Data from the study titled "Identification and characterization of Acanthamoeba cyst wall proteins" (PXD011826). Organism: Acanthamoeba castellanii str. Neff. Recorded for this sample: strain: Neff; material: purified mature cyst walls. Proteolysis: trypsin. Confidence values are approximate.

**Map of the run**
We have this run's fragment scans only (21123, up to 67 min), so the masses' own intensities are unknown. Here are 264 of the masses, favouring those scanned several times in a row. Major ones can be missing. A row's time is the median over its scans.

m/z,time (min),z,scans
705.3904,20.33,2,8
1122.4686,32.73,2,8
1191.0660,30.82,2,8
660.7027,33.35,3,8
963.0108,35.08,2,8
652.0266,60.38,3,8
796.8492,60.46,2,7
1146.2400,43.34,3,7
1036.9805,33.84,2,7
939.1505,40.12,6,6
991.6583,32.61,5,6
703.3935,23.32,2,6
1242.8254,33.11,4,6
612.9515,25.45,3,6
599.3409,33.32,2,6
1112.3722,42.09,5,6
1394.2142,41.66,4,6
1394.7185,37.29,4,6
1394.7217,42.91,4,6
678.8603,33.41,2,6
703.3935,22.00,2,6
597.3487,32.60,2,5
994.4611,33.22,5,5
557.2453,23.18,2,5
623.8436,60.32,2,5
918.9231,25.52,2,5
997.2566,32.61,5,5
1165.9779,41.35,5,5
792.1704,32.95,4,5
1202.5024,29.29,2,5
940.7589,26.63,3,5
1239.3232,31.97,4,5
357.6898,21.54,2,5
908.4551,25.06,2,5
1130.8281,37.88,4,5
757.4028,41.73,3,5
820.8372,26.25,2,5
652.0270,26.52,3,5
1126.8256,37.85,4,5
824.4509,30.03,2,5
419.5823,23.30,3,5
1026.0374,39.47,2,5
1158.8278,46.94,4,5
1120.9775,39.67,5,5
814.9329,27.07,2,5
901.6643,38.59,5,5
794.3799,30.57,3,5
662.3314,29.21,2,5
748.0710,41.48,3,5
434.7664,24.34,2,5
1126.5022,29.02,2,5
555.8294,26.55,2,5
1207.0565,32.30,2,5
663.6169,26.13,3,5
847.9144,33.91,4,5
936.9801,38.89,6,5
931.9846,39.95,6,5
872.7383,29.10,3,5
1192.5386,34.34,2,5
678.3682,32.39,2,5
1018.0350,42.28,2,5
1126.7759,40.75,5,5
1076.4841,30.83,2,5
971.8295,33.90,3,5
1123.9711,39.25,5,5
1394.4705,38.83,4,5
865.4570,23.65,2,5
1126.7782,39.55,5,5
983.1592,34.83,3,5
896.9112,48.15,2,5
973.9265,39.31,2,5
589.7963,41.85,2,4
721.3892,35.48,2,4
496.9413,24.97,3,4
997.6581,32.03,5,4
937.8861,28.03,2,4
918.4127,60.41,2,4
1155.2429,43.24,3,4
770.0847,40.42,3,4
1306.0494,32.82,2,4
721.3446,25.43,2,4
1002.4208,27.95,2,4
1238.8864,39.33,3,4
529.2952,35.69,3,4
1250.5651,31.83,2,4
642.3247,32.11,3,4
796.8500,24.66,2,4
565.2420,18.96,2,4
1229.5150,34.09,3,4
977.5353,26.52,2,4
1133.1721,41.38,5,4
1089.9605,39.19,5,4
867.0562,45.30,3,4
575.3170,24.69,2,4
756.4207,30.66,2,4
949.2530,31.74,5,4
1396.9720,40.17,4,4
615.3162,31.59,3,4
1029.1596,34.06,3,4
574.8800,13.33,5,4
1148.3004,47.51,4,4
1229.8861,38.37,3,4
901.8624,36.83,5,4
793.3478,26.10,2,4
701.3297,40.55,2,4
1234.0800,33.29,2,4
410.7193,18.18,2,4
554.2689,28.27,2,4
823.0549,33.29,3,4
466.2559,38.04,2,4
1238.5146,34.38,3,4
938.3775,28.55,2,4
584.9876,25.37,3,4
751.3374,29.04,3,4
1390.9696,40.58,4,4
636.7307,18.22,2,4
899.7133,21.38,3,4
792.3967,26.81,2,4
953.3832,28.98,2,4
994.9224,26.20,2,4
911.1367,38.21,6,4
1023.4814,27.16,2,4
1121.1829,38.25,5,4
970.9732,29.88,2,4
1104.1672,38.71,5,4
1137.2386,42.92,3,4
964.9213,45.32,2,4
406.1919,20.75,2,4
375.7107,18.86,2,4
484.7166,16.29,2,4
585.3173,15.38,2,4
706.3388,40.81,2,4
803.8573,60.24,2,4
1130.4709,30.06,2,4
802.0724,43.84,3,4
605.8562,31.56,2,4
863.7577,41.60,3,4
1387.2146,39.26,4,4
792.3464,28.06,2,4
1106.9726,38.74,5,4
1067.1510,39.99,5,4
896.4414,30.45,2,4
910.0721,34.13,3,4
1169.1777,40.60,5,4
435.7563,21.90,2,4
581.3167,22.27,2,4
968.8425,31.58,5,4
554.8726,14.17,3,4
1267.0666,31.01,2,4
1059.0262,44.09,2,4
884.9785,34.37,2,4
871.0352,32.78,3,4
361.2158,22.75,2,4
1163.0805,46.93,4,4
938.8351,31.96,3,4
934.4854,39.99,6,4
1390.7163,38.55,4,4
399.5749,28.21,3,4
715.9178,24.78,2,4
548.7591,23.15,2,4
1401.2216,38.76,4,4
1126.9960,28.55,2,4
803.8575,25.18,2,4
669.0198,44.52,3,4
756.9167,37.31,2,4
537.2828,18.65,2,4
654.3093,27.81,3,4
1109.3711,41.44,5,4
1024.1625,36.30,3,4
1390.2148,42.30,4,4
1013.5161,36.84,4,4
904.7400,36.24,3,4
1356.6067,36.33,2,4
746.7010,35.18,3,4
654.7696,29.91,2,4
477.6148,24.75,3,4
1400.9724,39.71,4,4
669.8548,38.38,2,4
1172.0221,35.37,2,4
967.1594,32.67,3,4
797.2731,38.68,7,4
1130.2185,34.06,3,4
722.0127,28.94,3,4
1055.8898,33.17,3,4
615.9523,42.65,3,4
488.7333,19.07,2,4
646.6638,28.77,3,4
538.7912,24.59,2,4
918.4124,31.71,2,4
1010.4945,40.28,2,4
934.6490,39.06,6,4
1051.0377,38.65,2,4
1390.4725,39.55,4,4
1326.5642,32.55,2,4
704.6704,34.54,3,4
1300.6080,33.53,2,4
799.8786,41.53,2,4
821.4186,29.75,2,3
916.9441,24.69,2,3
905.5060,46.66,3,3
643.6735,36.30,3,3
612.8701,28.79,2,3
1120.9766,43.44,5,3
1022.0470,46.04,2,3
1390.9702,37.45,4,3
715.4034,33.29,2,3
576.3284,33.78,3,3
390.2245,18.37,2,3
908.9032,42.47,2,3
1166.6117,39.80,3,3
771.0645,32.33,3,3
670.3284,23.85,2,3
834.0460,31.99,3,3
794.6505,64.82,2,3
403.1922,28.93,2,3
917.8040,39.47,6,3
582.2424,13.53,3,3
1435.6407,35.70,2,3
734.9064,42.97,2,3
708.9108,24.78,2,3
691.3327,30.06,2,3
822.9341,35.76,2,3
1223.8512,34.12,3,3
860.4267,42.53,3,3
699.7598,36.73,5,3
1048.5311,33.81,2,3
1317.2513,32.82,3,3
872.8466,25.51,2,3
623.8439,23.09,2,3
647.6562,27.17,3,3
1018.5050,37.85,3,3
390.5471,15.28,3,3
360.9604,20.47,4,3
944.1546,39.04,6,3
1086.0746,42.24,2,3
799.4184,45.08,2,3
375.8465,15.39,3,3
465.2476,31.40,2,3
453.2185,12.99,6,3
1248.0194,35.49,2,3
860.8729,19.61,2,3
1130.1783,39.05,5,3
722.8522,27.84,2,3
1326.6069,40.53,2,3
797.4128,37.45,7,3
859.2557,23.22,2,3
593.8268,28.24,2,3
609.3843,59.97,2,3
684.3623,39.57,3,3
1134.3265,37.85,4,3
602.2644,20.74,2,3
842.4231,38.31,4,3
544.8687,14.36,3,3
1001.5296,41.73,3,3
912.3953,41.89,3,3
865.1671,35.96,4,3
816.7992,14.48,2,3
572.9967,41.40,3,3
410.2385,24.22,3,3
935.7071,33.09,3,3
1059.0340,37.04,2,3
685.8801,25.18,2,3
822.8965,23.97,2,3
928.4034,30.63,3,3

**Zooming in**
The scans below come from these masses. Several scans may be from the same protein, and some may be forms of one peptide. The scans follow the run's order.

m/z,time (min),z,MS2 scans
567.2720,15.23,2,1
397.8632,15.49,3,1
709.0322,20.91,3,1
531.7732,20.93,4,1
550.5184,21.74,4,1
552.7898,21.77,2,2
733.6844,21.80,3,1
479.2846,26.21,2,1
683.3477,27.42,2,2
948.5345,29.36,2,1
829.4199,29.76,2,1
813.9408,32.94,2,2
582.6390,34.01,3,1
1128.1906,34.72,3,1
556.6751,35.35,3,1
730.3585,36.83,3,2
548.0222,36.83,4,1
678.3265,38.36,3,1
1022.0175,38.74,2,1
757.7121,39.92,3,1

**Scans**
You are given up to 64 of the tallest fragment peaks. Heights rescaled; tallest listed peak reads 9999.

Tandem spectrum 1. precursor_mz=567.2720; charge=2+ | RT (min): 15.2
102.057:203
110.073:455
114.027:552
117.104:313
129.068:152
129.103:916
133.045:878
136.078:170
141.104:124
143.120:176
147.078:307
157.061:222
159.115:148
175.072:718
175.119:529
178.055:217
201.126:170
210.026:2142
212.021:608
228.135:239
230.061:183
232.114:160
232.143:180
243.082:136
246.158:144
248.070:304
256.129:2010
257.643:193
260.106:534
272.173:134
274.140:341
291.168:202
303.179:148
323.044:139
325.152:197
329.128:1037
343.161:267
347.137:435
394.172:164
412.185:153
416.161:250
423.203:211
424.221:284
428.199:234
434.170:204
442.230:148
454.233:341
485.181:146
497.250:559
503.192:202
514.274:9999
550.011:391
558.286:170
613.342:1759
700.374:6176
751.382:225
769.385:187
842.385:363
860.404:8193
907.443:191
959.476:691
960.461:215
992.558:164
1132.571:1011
Candidates:
- SSVC[+57.0215]SVPNAGR [near certain, 99%]
Source protein: Tubulin beta chain (ACA1_080680, L8HE63)
Annotation: 175.119 y1, 232.143 y2, 303.179 y3, 514.274 y5, 257.643 y5++, 613.342 y6, 700.374 y7, 860.404 y8, 959.476 y9, 175.072 b2, 274.140 b3, 434.170 b4, 497.250 y5-NH3, 157.061 b2-H2O, 256.129 b3-H2O, 416.161 b4-H2O, 503.192 b5-H2O, 147.078 a2, 129.068 int(AG), 230.061 int(C[+57.0215]S-H2O), 232.114 int(VC[+57.0215]-CO), 248.070 int(C[+57.0215]S), 260.106 int(VC[+57.0215]), 329.128 int(SVC[+57.0215]-H2O), 347.137 int(SVC[+57.0215])

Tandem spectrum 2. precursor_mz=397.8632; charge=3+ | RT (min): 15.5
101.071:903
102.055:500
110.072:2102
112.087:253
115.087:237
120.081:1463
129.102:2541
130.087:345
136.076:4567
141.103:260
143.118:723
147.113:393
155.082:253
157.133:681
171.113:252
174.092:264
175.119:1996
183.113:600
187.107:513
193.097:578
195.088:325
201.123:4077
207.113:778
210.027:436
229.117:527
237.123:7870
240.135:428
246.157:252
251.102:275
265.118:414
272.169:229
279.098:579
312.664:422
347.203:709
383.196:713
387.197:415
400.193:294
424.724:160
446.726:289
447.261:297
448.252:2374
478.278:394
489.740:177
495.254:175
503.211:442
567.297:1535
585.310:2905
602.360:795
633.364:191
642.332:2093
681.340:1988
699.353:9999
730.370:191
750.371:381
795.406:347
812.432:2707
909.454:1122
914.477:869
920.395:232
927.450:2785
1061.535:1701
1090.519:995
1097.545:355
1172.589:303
Candidates:
- TYDLGGHTTAR [near certain, 99%]
Source protein: Sar1family small GTPase (ACA1_070570, L8HD25)
Annotation: 175.119 y1, 246.157 y2, 347.203 y3, 448.252 y4, 585.310 y5, 642.332 y6, 699.353 y7, 812.432 y8, 1090.519 y10, 265.118 b2, 567.297 y5-H2O, 312.664 y6-H2O++, 681.340 y7-H2O, 795.406 y8-NH3, 909.454 y9-H2O, 237.123 a2, 143.118 int(LG-CO), 171.113 int(LG), 195.088 int(GH), 201.123 int(DL-CO), 229.117 int(DL), 251.102 int(YD-CO), 279.098 int(YD), 110.072 immonium H, 112.087 immonium R-NH3, 136.076 immonium Y

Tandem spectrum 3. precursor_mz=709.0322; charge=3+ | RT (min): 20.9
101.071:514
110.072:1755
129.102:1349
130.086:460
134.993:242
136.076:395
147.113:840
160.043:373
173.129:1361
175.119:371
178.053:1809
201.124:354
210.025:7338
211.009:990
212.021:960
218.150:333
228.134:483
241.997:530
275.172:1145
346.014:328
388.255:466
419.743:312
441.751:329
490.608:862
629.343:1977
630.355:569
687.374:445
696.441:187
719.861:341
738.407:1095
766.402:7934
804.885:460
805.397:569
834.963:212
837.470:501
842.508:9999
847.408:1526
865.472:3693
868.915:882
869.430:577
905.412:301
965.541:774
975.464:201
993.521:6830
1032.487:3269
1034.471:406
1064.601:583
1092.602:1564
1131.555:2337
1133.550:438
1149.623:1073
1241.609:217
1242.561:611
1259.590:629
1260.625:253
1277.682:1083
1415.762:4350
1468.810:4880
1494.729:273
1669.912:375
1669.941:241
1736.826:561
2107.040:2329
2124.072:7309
Candidates:
- MREIVHVQVGQC[+57.0215]GNQIGAK isolated at M+1 [near certain, 99%]
Source protein: Tubulin beta chain (ACA1_080680, L8HE63)
Annotation: 147.113 y1, 218.150 y2, 275.172 y3, 388.255 y4, 630.355 y6, 687.374 y7, 847.408 y8, 975.464 y9, 1032.487 y10, 1131.555 y11, 629.343 b5, 766.402 b6, 865.472 b7, 993.521 b8, 1092.602 b9, 1149.623 b10, 1277.682 b11, 1494.729 b13, 804.885 b14++, 1736.826 b15, 868.915 b15++, 129.102 y1-H2O, 130.086 y1-NH3, 201.124 y2-NH3, 738.407 a6, 837.470 a7, 1064.601 a9, 2124.072 prec, 228.134 int(VQ), 101.071 immonium Q, 110.072 immonium H

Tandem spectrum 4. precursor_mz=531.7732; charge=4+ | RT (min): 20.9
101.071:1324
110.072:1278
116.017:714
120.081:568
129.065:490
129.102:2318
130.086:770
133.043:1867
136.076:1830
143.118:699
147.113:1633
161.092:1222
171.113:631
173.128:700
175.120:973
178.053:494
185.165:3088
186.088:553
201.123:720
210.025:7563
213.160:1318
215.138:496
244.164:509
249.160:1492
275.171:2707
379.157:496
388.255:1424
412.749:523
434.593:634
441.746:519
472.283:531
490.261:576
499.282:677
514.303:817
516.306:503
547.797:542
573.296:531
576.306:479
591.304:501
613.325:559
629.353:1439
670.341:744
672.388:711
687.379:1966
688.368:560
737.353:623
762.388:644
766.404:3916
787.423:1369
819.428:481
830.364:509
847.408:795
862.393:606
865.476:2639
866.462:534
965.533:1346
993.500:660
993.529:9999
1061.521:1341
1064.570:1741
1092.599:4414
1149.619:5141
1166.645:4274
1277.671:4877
Candidates:
- MREIVHVQVGQC[+57.0215]GNQIGAK [near certain, 99%]
Source protein: Tubulin beta chain (ACA1_080680, L8HE63)
Annotation: 147.113 y1, 275.171 y3, 388.255 y4, 687.379 y7, 847.408 y8, 766.404 b6, 865.476 b7, 993.529 b8, 1092.599 b9, 1149.619 b10, 1277.671 b11, 129.102 y1-H2O, 130.086 y1-NH3, 201.123 y2-NH3, 499.282 y5-NH3, 613.325 y6-NH3, 965.533 a8, 129.065 int(GA), 143.118 int(IG-CO), 171.113 int(IG), 185.165 int(IV-CO), 186.088 int(GQ), 213.160 int(IV), 101.071 immonium Q, 110.072 immonium H, 133.043 immonium C(cam)

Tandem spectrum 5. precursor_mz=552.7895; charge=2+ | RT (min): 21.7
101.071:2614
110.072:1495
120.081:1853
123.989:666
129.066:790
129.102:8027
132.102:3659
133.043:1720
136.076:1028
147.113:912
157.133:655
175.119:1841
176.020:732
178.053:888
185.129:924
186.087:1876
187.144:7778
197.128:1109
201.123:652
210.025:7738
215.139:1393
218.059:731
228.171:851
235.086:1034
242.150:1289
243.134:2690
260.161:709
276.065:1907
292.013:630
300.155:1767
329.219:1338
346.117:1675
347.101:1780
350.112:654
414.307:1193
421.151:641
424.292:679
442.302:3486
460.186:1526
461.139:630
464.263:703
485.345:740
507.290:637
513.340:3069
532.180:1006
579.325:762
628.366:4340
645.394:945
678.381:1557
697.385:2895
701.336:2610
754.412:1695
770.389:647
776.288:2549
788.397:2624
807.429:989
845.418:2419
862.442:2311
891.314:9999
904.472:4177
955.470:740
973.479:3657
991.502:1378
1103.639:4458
Candidates:
- KVTIADC[+57.0215]GQL [near certain, 99%]
Source protein: Peptidyl-prolyl cis-trans isomerase (ACA1_215460, L8GQ45)
Annotation: 132.102 y1, 260.161 y2, 228.171 b2, 329.219 b3, 442.302 b4, 513.340 b5, 628.366 b6, 788.397 b7, 845.418 b8, 973.479 b9, 242.150 y2-H2O, 243.134 y2-NH3, 300.155 y3-NH3, 460.186 y4-NH3, 424.292 b4-H2O, 770.389 b7-H2O, 955.470 b9-H2O, 414.307 a4, 485.345 a5, 346.117 int(C[+57.0215]GQ), 347.101 int(ADC[+57.0215]), 101.071 immonium Q, 133.043 immonium C(cam)

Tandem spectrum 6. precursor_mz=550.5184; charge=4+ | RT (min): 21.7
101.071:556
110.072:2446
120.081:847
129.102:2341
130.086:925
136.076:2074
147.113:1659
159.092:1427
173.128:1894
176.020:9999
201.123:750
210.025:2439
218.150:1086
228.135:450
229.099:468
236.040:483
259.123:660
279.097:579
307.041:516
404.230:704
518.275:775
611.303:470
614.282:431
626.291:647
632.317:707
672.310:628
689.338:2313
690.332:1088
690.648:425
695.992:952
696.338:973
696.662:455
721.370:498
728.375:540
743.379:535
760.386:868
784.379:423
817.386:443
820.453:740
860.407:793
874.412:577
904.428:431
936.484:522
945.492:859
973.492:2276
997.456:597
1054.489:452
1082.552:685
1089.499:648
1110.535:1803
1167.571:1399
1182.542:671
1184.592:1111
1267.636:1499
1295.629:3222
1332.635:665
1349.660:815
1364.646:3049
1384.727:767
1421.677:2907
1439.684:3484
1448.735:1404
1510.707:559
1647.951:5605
Candidates:
- IFRPDNMVHGQSGAGNNWAK [near certain, 99%]
Source protein: Tubulin beta chain (ACA1_080680, L8HE63)
Annotation: 147.113 y1, 218.150 y2, 404.230 y3, 518.275 y4, 632.317 y5, 689.338 y6, 760.386 y7, 817.386 y8, 904.428 y9, 1089.499 y11, 695.992 y19+++, 743.379 b6, 874.412 b7, 973.492 b8, 1110.535 b9, 1167.571 b10, 1295.629 b11, 1439.684 b13, 1510.707 b14, 784.379 b15++, 129.102 y1-H2O, 130.086 y1-NH3, 201.123 y2-NH3, 672.310 y6-NH3, 1364.646 b12-H2O, 1421.677 b13-H2O, 945.492 a8, 1082.552 a9, 1267.636 a11, 101.071 immonium Q, 110.072 immonium H, 120.081 immonium F, 159.092 immonium W

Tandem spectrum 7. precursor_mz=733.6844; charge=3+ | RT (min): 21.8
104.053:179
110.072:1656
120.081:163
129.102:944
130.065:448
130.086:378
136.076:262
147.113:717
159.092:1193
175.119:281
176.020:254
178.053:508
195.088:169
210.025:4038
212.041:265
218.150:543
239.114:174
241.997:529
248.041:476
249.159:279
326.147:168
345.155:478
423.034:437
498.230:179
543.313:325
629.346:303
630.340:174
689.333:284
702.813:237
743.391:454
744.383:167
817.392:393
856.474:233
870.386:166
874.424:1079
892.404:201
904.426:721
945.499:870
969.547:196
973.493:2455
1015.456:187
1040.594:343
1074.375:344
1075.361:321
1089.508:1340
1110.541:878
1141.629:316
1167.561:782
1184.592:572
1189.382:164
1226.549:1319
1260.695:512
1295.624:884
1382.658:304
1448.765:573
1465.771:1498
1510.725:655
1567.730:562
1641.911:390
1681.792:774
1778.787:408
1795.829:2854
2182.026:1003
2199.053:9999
Same neutral mass as scan 6, in a different charge state and at about the same time. Shared peaks include scan 6's b11, b14, y1, y2, y6, y8, y9 and y11.
Candidates:
- IFRPDNMVHGQSGAGNNWAK [very likely, 90%]
Source protein: Tubulin beta chain (ACA1_080680, L8HE63)
Annotation: 147.113 y1, 218.150 y2, 689.333 y6, 817.392 y8, 904.426 y9, 1089.508 y11, 1226.549 y12, 629.346 b5, 743.391 b6, 874.424 b7, 973.493 b8, 1110.541 b9, 1167.561 b10, 1295.624 b11, 1382.658 b12, 1510.725 b14, 1567.730 b15, 1681.792 b16, 1795.829 b17, 129.102 y1-H2O, 130.086 y1-NH3, 1015.456 y10-NH3, 1778.787 b17-NH3, 945.499 a8, 2199.053 prec, 195.088 int(HG), 104.053 immonium M, 110.072 immonium H, 120.081 immonium F, 159.092 immonium W

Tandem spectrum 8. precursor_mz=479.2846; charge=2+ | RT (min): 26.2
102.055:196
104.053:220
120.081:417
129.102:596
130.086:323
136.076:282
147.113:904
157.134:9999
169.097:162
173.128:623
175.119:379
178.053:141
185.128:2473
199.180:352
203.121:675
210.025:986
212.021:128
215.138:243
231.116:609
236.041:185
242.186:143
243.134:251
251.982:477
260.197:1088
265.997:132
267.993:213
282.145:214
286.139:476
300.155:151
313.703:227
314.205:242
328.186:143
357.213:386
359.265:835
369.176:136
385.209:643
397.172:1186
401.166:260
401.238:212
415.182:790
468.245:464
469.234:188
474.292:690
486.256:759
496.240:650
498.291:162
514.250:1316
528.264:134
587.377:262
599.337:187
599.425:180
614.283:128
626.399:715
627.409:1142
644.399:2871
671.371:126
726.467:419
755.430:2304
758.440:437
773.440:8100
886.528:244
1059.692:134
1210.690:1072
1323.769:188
Candidates:
- AIEGLDVIK [near certain, 99%]
Source protein: Peptidyl-prolyl cis-trans isomerase (ACA1_215460, L8GQ45)
Annotation: 147.113 y1, 260.197 y2, 359.265 y3, 474.292 y4, 587.377 y5, 644.399 y6, 773.440 y7, 886.528 y8, 185.128 b2, 129.102 y1-H2O, 130.086 y1-NH3, 242.186 y2-H2O, 755.430 y7-H2O, 157.134 a2, 215.138 int(IE-CO), 243.134 int(IE), 282.145 int(IEG-H2O), 286.139 int(GLD), 300.155 int(IEG), 328.186 int(LDV), 385.209 int(GLDV), 415.182 int(EGLD), 102.055 immonium E

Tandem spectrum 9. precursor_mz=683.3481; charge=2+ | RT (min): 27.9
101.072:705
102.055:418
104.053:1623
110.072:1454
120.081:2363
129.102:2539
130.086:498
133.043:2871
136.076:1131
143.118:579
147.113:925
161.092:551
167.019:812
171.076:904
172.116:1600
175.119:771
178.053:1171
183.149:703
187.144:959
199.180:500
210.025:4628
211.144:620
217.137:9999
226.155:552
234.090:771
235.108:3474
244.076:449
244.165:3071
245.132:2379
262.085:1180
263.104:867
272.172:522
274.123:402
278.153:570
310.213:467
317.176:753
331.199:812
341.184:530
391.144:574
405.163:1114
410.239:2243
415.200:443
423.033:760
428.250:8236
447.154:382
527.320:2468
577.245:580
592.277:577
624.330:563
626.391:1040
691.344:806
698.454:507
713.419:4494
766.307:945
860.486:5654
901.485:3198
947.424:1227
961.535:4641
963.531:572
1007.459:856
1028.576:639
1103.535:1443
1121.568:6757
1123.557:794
Candidates:
- MIC[+57.0215]TFSVVPSPK [near certain, 99%]
Source protein: Tubulin beta chain (ACA1_080680, L8HE63)
Annotation: 147.113 y1, 244.165 y2, 331.199 y3, 428.250 y4, 527.320 y5, 626.391 y6, 713.419 y7, 860.486 y8, 961.535 y9, 1121.568 y10, 245.132 b2, 405.163 b3, 129.102 y1-H2O, 130.086 y1-NH3, 226.155 y2-H2O, 410.239 y4-H2O, 217.137 a2, 234.090 int(C[+57.0215]T-CO), 235.108 int(FS), 244.076 int(C[+57.0215]T-H2O), 262.085 int(C[+57.0215]T), 274.123 int(IC[+57.0215]), 104.053 immonium M, 120.081 immonium F, 133.043 immonium C(cam)

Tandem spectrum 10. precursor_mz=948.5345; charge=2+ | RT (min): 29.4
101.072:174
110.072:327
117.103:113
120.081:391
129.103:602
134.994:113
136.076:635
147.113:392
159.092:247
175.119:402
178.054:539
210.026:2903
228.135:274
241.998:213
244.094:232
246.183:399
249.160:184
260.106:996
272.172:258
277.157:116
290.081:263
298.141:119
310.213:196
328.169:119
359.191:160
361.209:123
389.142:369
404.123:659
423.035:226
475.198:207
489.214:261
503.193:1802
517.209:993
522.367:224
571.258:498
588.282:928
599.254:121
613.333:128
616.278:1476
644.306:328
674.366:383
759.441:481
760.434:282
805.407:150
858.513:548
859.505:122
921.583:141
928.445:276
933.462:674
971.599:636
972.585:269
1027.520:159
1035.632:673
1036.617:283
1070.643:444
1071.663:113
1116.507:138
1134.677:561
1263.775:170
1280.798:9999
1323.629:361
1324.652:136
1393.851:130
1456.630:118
Candidates:
- VC[+57.0215]ENIPIVLVGNKVDVK [near certain, 99%]
Source protein: GTP-binding nuclear protein (ACA1_260190, L8GF16)
Annotation: 147.113 y1, 246.183 y2, 361.209 y3, 759.441 y7, 858.513 y8, 971.599 y9, 1070.643 y10, 1280.798 y12, 260.106 b2, 389.142 b3, 503.193 b4, 616.278 b5, 129.103 y1-H2O, 1263.775 y12-NH3, 599.254 b5-NH3, 475.198 a4, 588.282 a5, 228.135 int(NI), 244.094 int(EN), 290.081 int(C[+57.0215]E), 310.213 int(PIV), 404.123 int(C[+57.0215]EN), 517.209 int(C[+57.0215]ENI), 522.367 int(PIVLV)

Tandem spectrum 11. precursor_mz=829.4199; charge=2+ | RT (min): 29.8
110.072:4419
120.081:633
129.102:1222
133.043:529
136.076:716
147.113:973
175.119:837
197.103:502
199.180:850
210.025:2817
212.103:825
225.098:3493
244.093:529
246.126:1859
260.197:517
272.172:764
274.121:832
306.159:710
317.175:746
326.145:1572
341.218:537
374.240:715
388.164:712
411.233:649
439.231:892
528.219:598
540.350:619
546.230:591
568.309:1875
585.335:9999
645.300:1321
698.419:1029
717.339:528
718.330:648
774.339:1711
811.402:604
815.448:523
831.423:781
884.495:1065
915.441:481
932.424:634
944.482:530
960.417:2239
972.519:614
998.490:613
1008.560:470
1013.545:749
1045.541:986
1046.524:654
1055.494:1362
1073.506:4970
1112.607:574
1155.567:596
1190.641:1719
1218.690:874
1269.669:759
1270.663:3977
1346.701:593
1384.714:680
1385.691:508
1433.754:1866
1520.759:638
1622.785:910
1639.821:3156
Candidates:
- HSSSFVEWIPNNIK [near certain, 99%]
Source protein: Tubulin beta chain (ACA1_080680, L8HE63)
Annotation: 147.113 y1, 260.197 y2, 374.240 y3, 585.335 y5, 698.419 y6, 884.495 y7, 1013.545 y8, 1112.607 y9, 1346.701 y11, 1433.754 y12, 1520.759 y13, 225.098 b2, 546.230 b5, 645.300 b6, 774.339 b7, 960.417 b8, 1073.506 b9, 129.102 y1-H2O, 568.309 y5-NH3, 528.219 b5-H2O, 1055.494 b9-H2O, 197.103 a2, 932.424 a8, 212.103 int(PN), 326.145 int(PNN), 439.231 int(IPNN), 110.072 immonium H, 120.081 immonium F

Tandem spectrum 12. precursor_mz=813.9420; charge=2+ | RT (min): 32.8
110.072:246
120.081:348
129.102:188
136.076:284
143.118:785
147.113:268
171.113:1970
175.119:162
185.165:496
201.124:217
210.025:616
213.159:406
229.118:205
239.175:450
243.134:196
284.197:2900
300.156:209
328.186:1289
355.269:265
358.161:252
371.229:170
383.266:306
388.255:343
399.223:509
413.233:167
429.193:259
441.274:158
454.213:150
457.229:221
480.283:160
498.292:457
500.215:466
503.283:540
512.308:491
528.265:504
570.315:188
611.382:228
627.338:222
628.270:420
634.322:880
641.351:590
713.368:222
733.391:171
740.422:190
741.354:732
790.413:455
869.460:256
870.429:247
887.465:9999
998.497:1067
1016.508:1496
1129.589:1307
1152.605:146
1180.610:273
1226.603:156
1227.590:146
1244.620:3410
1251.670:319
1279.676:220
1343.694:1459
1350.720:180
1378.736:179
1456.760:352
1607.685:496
Candidates:
- AVLVDLEPGVMDQIK [near certain, 99%]
Source protein: Tubulin beta chain (ACA1_080680, L8HE63)
Annotation: 147.113 y1, 388.255 y3, 503.283 y4, 634.322 y5, 733.391 y6, 790.413 y7, 887.465 y8, 1016.508 y9, 1129.589 y10, 1244.620 y11, 1343.694 y12, 1456.760 y13, 171.113 b2, 284.197 b3, 383.266 b4, 498.292 b5, 611.382 b6, 740.422 b7, 129.102 y1-H2O, 371.229 y3-NH3, 869.460 y8-H2O, 998.497 y9-H2O, 1226.603 y11-H2O, 1227.590 y11-NH3, 480.283 b5-H2O, 143.118 a2, 355.269 a4, 185.165 int(VL-CO), 201.124 int(DL-CO), 213.159 int(VL), 229.118 int(DL), 243.134 int(LE), 328.186 int(LVD), 358.161 int(DLE), 441.274 int(LVDL), 457.229 int(VDLE), 500.215 int(PGVMD)

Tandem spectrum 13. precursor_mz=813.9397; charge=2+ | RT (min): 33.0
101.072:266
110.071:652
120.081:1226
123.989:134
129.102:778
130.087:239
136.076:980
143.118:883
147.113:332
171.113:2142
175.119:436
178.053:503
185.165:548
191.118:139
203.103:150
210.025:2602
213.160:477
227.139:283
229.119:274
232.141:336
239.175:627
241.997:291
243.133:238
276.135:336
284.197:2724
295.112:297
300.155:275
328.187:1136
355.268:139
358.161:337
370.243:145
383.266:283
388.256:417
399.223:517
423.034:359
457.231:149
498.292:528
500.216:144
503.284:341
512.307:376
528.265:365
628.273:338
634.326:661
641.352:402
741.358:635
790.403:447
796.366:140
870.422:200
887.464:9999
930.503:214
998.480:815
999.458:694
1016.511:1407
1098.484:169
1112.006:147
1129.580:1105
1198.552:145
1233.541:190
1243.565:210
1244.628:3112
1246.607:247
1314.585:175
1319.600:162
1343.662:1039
Same precursor as scan 12 and at about the same time. Shared peaks include scan 12's y3, y4, y5, y7, y8, y9, y10 and y11.
Candidates:
- AVLVDLEPGVMDQIK [near certain, 99%]
Source protein: Tubulin beta chain (ACA1_080680, L8HE63)
Annotation: 147.113 y1, 388.256 y3, 503.284 y4, 634.326 y5, 790.403 y7, 887.464 y8, 1016.511 y9, 1129.580 y10, 1244.628 y11, 1343.662 y12, 171.113 b2, 284.197 b3, 383.266 b4, 498.292 b5, 129.102 y1-H2O, 130.087 y1-NH3, 370.243 y3-H2O, 870.422 y8-NH3, 998.480 y9-H2O, 143.118 a2, 355.268 a4, 185.165 int(VL-CO), 213.160 int(VL), 229.119 int(DL), 243.133 int(LE), 328.187 int(LVD), 358.161 int(DLE), 457.231 int(VDLE), 500.216 int(PGVMD), 628.273 int(PGVMDQ), 101.072 immonium Q

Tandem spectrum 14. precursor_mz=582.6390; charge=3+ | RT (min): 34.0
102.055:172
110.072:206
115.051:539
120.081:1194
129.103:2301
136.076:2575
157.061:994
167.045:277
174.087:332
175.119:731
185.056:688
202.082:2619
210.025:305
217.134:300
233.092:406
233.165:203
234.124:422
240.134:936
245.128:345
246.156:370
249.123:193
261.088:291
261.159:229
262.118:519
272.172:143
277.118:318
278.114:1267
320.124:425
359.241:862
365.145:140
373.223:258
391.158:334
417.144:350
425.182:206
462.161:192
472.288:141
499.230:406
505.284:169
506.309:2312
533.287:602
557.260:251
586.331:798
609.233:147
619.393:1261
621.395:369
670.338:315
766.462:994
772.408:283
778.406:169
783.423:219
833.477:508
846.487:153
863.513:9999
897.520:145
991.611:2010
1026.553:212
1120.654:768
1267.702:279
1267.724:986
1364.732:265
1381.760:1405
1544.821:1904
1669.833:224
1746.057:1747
Candidates:
- SNYNFEKPFLFLAR [near certain, 99%]
Source protein: GTP-binding nuclear protein (ACA1_260190, L8GF16)
Annotation: 175.119 y1, 246.156 y2, 359.241 y3, 506.309 y4, 619.393 y5, 766.462 y6, 863.513 y7, 991.611 y8, 1120.654 y9, 1267.724 y10, 1381.760 y11, 1544.821 y12, 202.082 b2, 365.145 b3, 846.487 y7-NH3, 1364.732 y11-NH3, 185.056 b2-NH3, 462.161 b4-NH3, 609.233 b5-NH3, 174.087 a2, 217.134 int(PF-CO), 233.165 int(FL-CO), 234.124 int(NF-CO), 245.128 int(PF), 249.123 int(FE-CO), 261.159 int(FL), 262.118 int(NF), 277.118 int(FE), 278.114 int(NY), 373.223 int(KPF), 425.182 int(YNF), 505.284 int(PFLF), 102.055 immonium E, 120.081 immonium F, 136.076 immonium Y

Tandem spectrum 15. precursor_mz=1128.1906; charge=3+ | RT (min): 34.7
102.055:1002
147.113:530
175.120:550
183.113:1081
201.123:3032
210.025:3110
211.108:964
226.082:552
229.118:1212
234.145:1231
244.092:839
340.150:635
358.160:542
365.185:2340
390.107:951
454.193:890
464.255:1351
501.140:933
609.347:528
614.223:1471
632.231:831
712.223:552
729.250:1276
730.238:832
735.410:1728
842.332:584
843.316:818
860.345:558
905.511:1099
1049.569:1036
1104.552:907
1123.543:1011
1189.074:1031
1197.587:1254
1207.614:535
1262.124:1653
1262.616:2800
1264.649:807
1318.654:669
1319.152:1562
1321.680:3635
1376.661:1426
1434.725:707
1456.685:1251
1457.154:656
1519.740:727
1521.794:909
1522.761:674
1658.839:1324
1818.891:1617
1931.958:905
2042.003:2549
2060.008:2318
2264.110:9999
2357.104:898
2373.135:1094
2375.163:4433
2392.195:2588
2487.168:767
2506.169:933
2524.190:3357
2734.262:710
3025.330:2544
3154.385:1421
Candidates:
- EVENC[+57.0215]DLMQGFQLC[+57.0215]HSLGGGTGSGLGTLVMSK [near certain, 99%]
Source protein: Tubulin beta chain (ACA1_080680, L8HE63)
Annotation: 147.113 y1, 234.145 y2, 365.185 y3, 464.255 y4, 735.410 y7, 905.511 y9, 1049.569 y11, 1207.614 y13, 1264.649 y14, 1321.680 y15, 1521.794 y17, 1658.839 y18, 1818.891 y19, 1931.958 y20, 2060.008 y21, 2264.110 y23, 2392.195 y24, 1262.124 y25++, 1318.654 y26++, 3154.385 y30, 229.118 b2, 358.160 b3, 632.231 b5, 860.345 b7, 2042.003 y21-H2O, 1123.543 y23-H2O++, 2375.163 y24-NH3, 2506.169 y25-NH3, 2734.262 y27-NH3, 211.108 b2-H2O, 340.150 b3-H2O, 454.193 b4-H2O, 614.223 b5-H2O, 729.250 b6-H2O, 730.238 b6-NH3, 842.332 b7-H2O, 843.316 b7-NH3, 102.055 a1, 201.123 a2, 226.082 int(EN-H2O), 244.092 int(EN), 390.107 int(NC[+57.0215]D), 1262.616 y25++ isotope, 1319.152 y26++ isotope

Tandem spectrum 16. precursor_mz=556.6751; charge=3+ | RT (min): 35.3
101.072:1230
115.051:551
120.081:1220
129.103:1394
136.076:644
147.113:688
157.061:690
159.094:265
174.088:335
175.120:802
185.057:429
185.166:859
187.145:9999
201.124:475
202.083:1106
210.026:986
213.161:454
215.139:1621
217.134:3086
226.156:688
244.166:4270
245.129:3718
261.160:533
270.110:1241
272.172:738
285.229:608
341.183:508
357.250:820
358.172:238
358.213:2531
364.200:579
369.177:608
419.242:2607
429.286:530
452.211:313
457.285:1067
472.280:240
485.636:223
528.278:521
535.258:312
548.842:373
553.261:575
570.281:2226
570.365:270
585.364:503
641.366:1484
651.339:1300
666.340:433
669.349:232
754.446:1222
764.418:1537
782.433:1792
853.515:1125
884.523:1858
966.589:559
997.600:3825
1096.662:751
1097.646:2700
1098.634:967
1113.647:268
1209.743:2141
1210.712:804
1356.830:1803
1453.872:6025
Candidates:
- TIPFLVLGNKIDIPK [near certain, 99%]
Source protein: Sar1family small GTPase (ACA1_070570, L8HD25)
Annotation: 147.113 y1, 244.166 y2, 357.250 y3, 472.280 y4, 585.364 y5, 884.523 y8, 997.600 y9, 548.842 y10++, 1356.830 y12, 1453.872 y13, 215.139 b2, 129.103 y1-H2O, 226.156 y2-H2O, 187.145 a2, 185.166 int(LV-CO), 213.161 int(LV), 217.134 int(PF-CO), 245.129 int(PF), 261.160 int(FL), 358.213 int(IPF), 457.285 int(PFLV), 570.365 int(PFLVL), 120.081 immonium F

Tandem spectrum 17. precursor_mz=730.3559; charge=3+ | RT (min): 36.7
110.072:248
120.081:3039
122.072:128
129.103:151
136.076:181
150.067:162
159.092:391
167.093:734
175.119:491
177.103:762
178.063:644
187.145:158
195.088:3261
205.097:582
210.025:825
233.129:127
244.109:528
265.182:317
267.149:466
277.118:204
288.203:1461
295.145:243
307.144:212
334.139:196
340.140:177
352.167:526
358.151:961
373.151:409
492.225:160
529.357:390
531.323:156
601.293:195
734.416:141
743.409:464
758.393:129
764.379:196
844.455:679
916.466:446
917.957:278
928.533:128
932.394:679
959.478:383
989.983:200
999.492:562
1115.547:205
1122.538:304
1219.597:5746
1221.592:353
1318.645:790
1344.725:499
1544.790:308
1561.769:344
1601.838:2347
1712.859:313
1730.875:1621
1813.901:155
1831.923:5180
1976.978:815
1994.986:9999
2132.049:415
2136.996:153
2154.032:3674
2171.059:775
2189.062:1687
Candidates:
- GHYTEGAELVEEVMDVVRR [very likely, 90%]
Source protein: Tubulin beta chain (ACA1_080680, L8HE63)
Annotation: 175.119 y1, 529.357 y4, 265.182 y4++, 1344.725 y11, 1601.838 y14, 1730.875 y15, 1831.923 y16, 916.466 y16++, 1994.986 y17, 2132.049 y18, 195.088 b2, 358.151 b3, 758.393 y6-NH3, 1115.547 y9-NH3, 1712.859 y15-H2O, 1813.901 y16-H2O, 1976.978 y17-H2O, 340.140 b3-H2O, 167.093 a2, 2189.062 prec, 110.072 immonium H, 136.076 immonium Y

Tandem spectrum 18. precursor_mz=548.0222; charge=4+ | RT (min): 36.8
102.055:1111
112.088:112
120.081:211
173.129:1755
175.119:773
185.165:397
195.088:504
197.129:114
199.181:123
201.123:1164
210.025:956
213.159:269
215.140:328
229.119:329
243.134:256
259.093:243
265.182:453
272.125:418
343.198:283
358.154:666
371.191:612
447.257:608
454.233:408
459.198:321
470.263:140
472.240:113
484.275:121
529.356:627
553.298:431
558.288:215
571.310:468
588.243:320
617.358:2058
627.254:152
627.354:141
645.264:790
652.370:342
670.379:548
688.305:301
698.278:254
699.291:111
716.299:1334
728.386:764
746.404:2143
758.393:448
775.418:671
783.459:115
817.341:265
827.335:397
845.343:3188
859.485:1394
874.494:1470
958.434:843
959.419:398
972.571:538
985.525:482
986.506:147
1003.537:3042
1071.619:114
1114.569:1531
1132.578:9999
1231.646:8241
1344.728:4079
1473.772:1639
Same neutral mass as scan 17, at another charge and at about the same time. Recurring here: scan 17's b2, b3, y1, y4, y4++ and y11.
Candidates:
- GHYTEGAELVEEVMDVVRR [near certain, 99%]
Source protein: Tubulin beta chain (ACA1_080680, L8HE63)
Annotation: 175.119 y1, 529.356 y4, 265.182 y4++, 775.418 y6, 874.494 y7, 1003.537 y8, 1132.578 y9, 1231.646 y10, 1344.728 y11, 1473.772 y12, 195.088 b2, 358.154 b3, 459.198 b4, 588.243 b5, 645.264 b6, 716.299 b7, 845.343 b8, 958.434 b9, 627.354 y5-NH3, 758.393 y6-NH3, 985.525 y8-H2O, 986.506 y8-NH3, 1114.569 y9-H2O, 728.386 y12-H2O++, 627.254 b6-H2O, 827.335 b8-H2O, 688.305 a7, 185.165 int(LV-CO), 201.123 int(VE-CO), 213.159 int(LV), 215.140 int(EL-CO), 229.119 int(VE), 243.134 int(EL), 259.093 int(EE), 371.191 int(GAEL), 102.055 immonium E, 112.088 immonium R-NH3

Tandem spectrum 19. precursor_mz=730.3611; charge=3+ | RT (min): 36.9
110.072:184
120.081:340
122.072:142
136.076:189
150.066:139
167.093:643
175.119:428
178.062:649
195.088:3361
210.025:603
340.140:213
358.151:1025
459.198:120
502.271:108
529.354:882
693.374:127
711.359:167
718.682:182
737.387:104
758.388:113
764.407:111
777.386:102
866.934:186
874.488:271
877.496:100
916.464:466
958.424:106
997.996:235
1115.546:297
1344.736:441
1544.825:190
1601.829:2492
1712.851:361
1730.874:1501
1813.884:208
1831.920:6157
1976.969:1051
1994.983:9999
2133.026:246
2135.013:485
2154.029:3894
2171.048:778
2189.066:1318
The same neutral mass as scan 18, in a different charge state and at about the same time. The peaks in common include scan 18's b2, b3, b4, b9, y1, y4, y7 and y11.
Candidates:
- GHYTEGAELVEEVMDVVRR [near certain, 99%]
Source protein: Tubulin beta chain (ACA1_080680, L8HE63)
Annotation: 175.119 y1, 529.354 y4, 874.488 y7, 502.271 y8++, 1344.736 y11, 737.387 y12++, 1601.829 y14, 1730.874 y15, 1831.920 y16, 916.464 y16++, 1994.983 y17, 997.996 y17++, 195.088 b2, 358.151 b3, 459.198 b4, 958.424 b9, 1115.546 y9-NH3, 1712.851 y15-H2O, 1976.969 y17-H2O, 340.140 b3-H2O, 167.093 a2, 2189.066 prec, 110.072 immonium H, 136.076 immonium Y

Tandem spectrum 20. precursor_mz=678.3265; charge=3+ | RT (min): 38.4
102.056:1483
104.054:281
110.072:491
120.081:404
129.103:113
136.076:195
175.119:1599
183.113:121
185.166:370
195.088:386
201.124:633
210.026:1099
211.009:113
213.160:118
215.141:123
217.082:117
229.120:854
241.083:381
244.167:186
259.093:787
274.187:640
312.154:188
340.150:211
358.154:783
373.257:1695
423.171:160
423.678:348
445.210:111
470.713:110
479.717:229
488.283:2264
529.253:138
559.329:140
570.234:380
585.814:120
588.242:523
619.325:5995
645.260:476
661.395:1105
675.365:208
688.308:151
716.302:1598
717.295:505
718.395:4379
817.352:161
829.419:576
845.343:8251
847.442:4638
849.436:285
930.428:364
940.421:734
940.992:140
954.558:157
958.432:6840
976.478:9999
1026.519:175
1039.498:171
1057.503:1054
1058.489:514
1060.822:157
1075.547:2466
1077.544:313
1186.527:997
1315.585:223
Compared with scan 17, the neutral mass is about 156.09 Da lighter. The peaks in common include that scan's b2, b3 and y1.
Candidates:
- GHYTEGAELVEEVMDVVR [near certain, 99%]
Source protein: Tubulin beta chain (ACA1_080680, L8HE63)
Annotation: 175.119 y1, 274.187 y2, 373.257 y3, 488.283 y4, 619.325 y5, 718.395 y6, 847.442 y7, 976.478 y8, 1075.547 y9, 195.088 b2, 358.154 b3, 588.242 b5, 645.260 b6, 716.302 b7, 845.343 b8, 423.171 b8++, 958.432 b9, 479.717 b9++, 1057.503 b10, 529.253 b10++, 1315.585 b12, 829.419 y7-H2O, 585.814 y10-H2O++, 570.234 b5-H2O, 940.421 b9-H2O, 470.713 b9-H2O++, 688.308 a7, 817.352 a8, 930.428 a9, 185.166 int(LV-CO), 201.124 int(VE-CO), 213.160 int(LV), 229.120 int(VE), 241.083 int(EE-H2O), 259.093 int(EE), 445.210 int(VMDV), 102.056 immonium E, 104.054 immonium M, 110.072 immonium H, 136.076 immonium Y

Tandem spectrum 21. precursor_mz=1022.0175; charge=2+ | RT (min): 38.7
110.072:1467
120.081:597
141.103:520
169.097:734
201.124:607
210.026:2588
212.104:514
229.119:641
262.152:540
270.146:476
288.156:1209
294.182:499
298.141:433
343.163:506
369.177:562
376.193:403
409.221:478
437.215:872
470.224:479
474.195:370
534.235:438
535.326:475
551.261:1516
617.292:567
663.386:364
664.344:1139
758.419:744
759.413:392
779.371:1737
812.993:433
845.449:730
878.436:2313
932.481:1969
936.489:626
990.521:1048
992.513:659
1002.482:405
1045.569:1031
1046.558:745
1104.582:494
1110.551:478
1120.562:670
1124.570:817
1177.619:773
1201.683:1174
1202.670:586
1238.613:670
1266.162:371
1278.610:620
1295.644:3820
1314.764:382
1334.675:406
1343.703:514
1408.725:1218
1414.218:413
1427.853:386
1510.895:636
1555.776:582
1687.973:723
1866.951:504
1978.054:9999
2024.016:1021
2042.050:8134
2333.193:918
Candidates:
- DISATFLGNSTC[+57.0215]IQQLFK [near certain, 99%]
Source protein: Tubulin beta chain (ACA1_080680, L8HE63)
Annotation: 294.182 y2, 535.326 y4, 663.386 y5, 936.489 y7, 1124.570 y9, 1238.613 y10, 1295.644 y11, 1408.725 y12, 1555.776 y13, 229.119 b2, 1278.610 y11-NH3, 298.141 b3-H2O, 369.177 b4-H2O, 470.224 b5-H2O, 617.292 b6-H2O, 201.124 a2, 288.156 a3, 120.081 immonium F

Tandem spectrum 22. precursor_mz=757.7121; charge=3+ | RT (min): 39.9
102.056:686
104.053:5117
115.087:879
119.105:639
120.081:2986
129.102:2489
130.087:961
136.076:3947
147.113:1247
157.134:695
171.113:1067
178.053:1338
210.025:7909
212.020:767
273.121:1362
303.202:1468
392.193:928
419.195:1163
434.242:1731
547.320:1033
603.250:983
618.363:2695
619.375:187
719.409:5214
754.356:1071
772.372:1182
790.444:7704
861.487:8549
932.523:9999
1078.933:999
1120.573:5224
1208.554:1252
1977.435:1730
Candidates:
- GTNFGEALPTYGMAAATALMGVK [near certain, 99%]
Source protein: Late embryogenesis abundant domain containing protein (ACA1_376620, L8HFA7)
Annotation: 147.113 y1, 303.202 y3, 434.242 y4, 547.320 y5, 618.363 y6, 719.409 y7, 790.444 y8, 861.487 y9, 932.523 y10, 1120.573 y12, 273.121 b3, 1208.554 b12, 129.102 y1-H2O, 130.087 y1-NH3, 772.372 b8-H2O, 102.056 immonium E, 104.053 immonium M, 120.081 immonium F, 136.076 immonium Y

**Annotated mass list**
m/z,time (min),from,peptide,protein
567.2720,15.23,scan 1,SSVC[+57.0215]SVPNAGR,Tubulin beta chain (L8HE63)
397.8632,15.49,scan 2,TYDLGGHTTAR,Sar1family small GTPase (L8HD25)
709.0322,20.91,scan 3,MREIVHVQVGQC[+57.0215]GNQIGAK isolated at M+1,Tubulin beta chain (L8HE63)
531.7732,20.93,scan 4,MREIVHVQVGQC[+57.0215]GNQIGAK,Tubulin beta chain (L8HE63)
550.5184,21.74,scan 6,IFRPDNMVHGQSGAGNNWAK,Tubulin beta chain (L8HE63)
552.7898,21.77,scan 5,KVTIADC[+57.0215]GQL,Peptidyl-prolyl cis-trans isomerase (L8GQ45)
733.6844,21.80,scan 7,IFRPDNMVHGQSGAGNNWAK,Tubulin beta chain (L8HE63)
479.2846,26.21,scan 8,AIEGLDVIK,Peptidyl-prolyl cis-trans isomerase (L8GQ45)
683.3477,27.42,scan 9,MIC[+57.0215]TFSVVPSPK,Tubulin beta chain (L8HE63)
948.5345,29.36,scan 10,VC[+57.0215]ENIPIVLVGNKVDVK,GTP-binding nuclear protein (L8GF16)
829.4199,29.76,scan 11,HSSSFVEWIPNNIK,Tubulin beta chain (L8HE63)
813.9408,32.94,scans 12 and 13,AVLVDLEPGVMDQIK,Tubulin beta chain (L8HE63)
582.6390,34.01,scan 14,SNYNFEKPFLFLAR,GTP-binding nuclear protein (L8GF16)
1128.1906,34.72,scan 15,EVENC[+57.0215]DLMQGFQLC[+57.0215]HSLGGGTGSGLGTLVMSK,Tubulin beta chain (L8HE63)
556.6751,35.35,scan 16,TIPFLVLGNKIDIPK,Sar1family small GTPase (L8HD25)
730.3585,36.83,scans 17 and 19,GHYTEGAELVEEVMDVVRR,Tubulin beta chain (L8HE63)
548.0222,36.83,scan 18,GHYTEGAELVEEVMDVVRR,Tubulin beta chain (L8HE63)
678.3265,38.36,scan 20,GHYTEGAELVEEVMDVVR,Tubulin beta chain (L8HE63)
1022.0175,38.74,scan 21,DISATFLGNSTC[+57.0215]IQQLFK,Tubulin beta chain (L8HE63)
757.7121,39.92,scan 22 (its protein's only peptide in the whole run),GTNFGEALPTYGMAAATALMGVK,Late embryogenesis abundant domain containing protein (L8HFA7) (rests on one peptide)

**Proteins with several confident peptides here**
- Scans 1, 3, 4, 6, 7, 9, 11, 12, 13, 15, 17, 18, 19, 20 and 21: 10 peptides of Tubulin beta chain (ACA1_080680, L8HE63). These scans cover residues 1-19, 89-103, 110-180, 189-200 and 364-406 of its 481 residues.
- Scans 2 and 16: 2 peptides of Sar1family small GTPase (ACA1_070570, L8HD25). These scans cover residues 68-78 and 121-135 of its 190 residues.
- Scans 5 and 8: 2 peptides of Peptidyl-prolyl cis-trans isomerase (ACA1_215460, L8GQ45). These scans cover residues 139-147 and 162-171 of its 171 residues.
- Scans 10 and 14: 2 peptides of GTP-binding nuclear protein (ACA1_260190, L8GF16). These scans cover residues 108-124 and 150-163 of its 213 residues.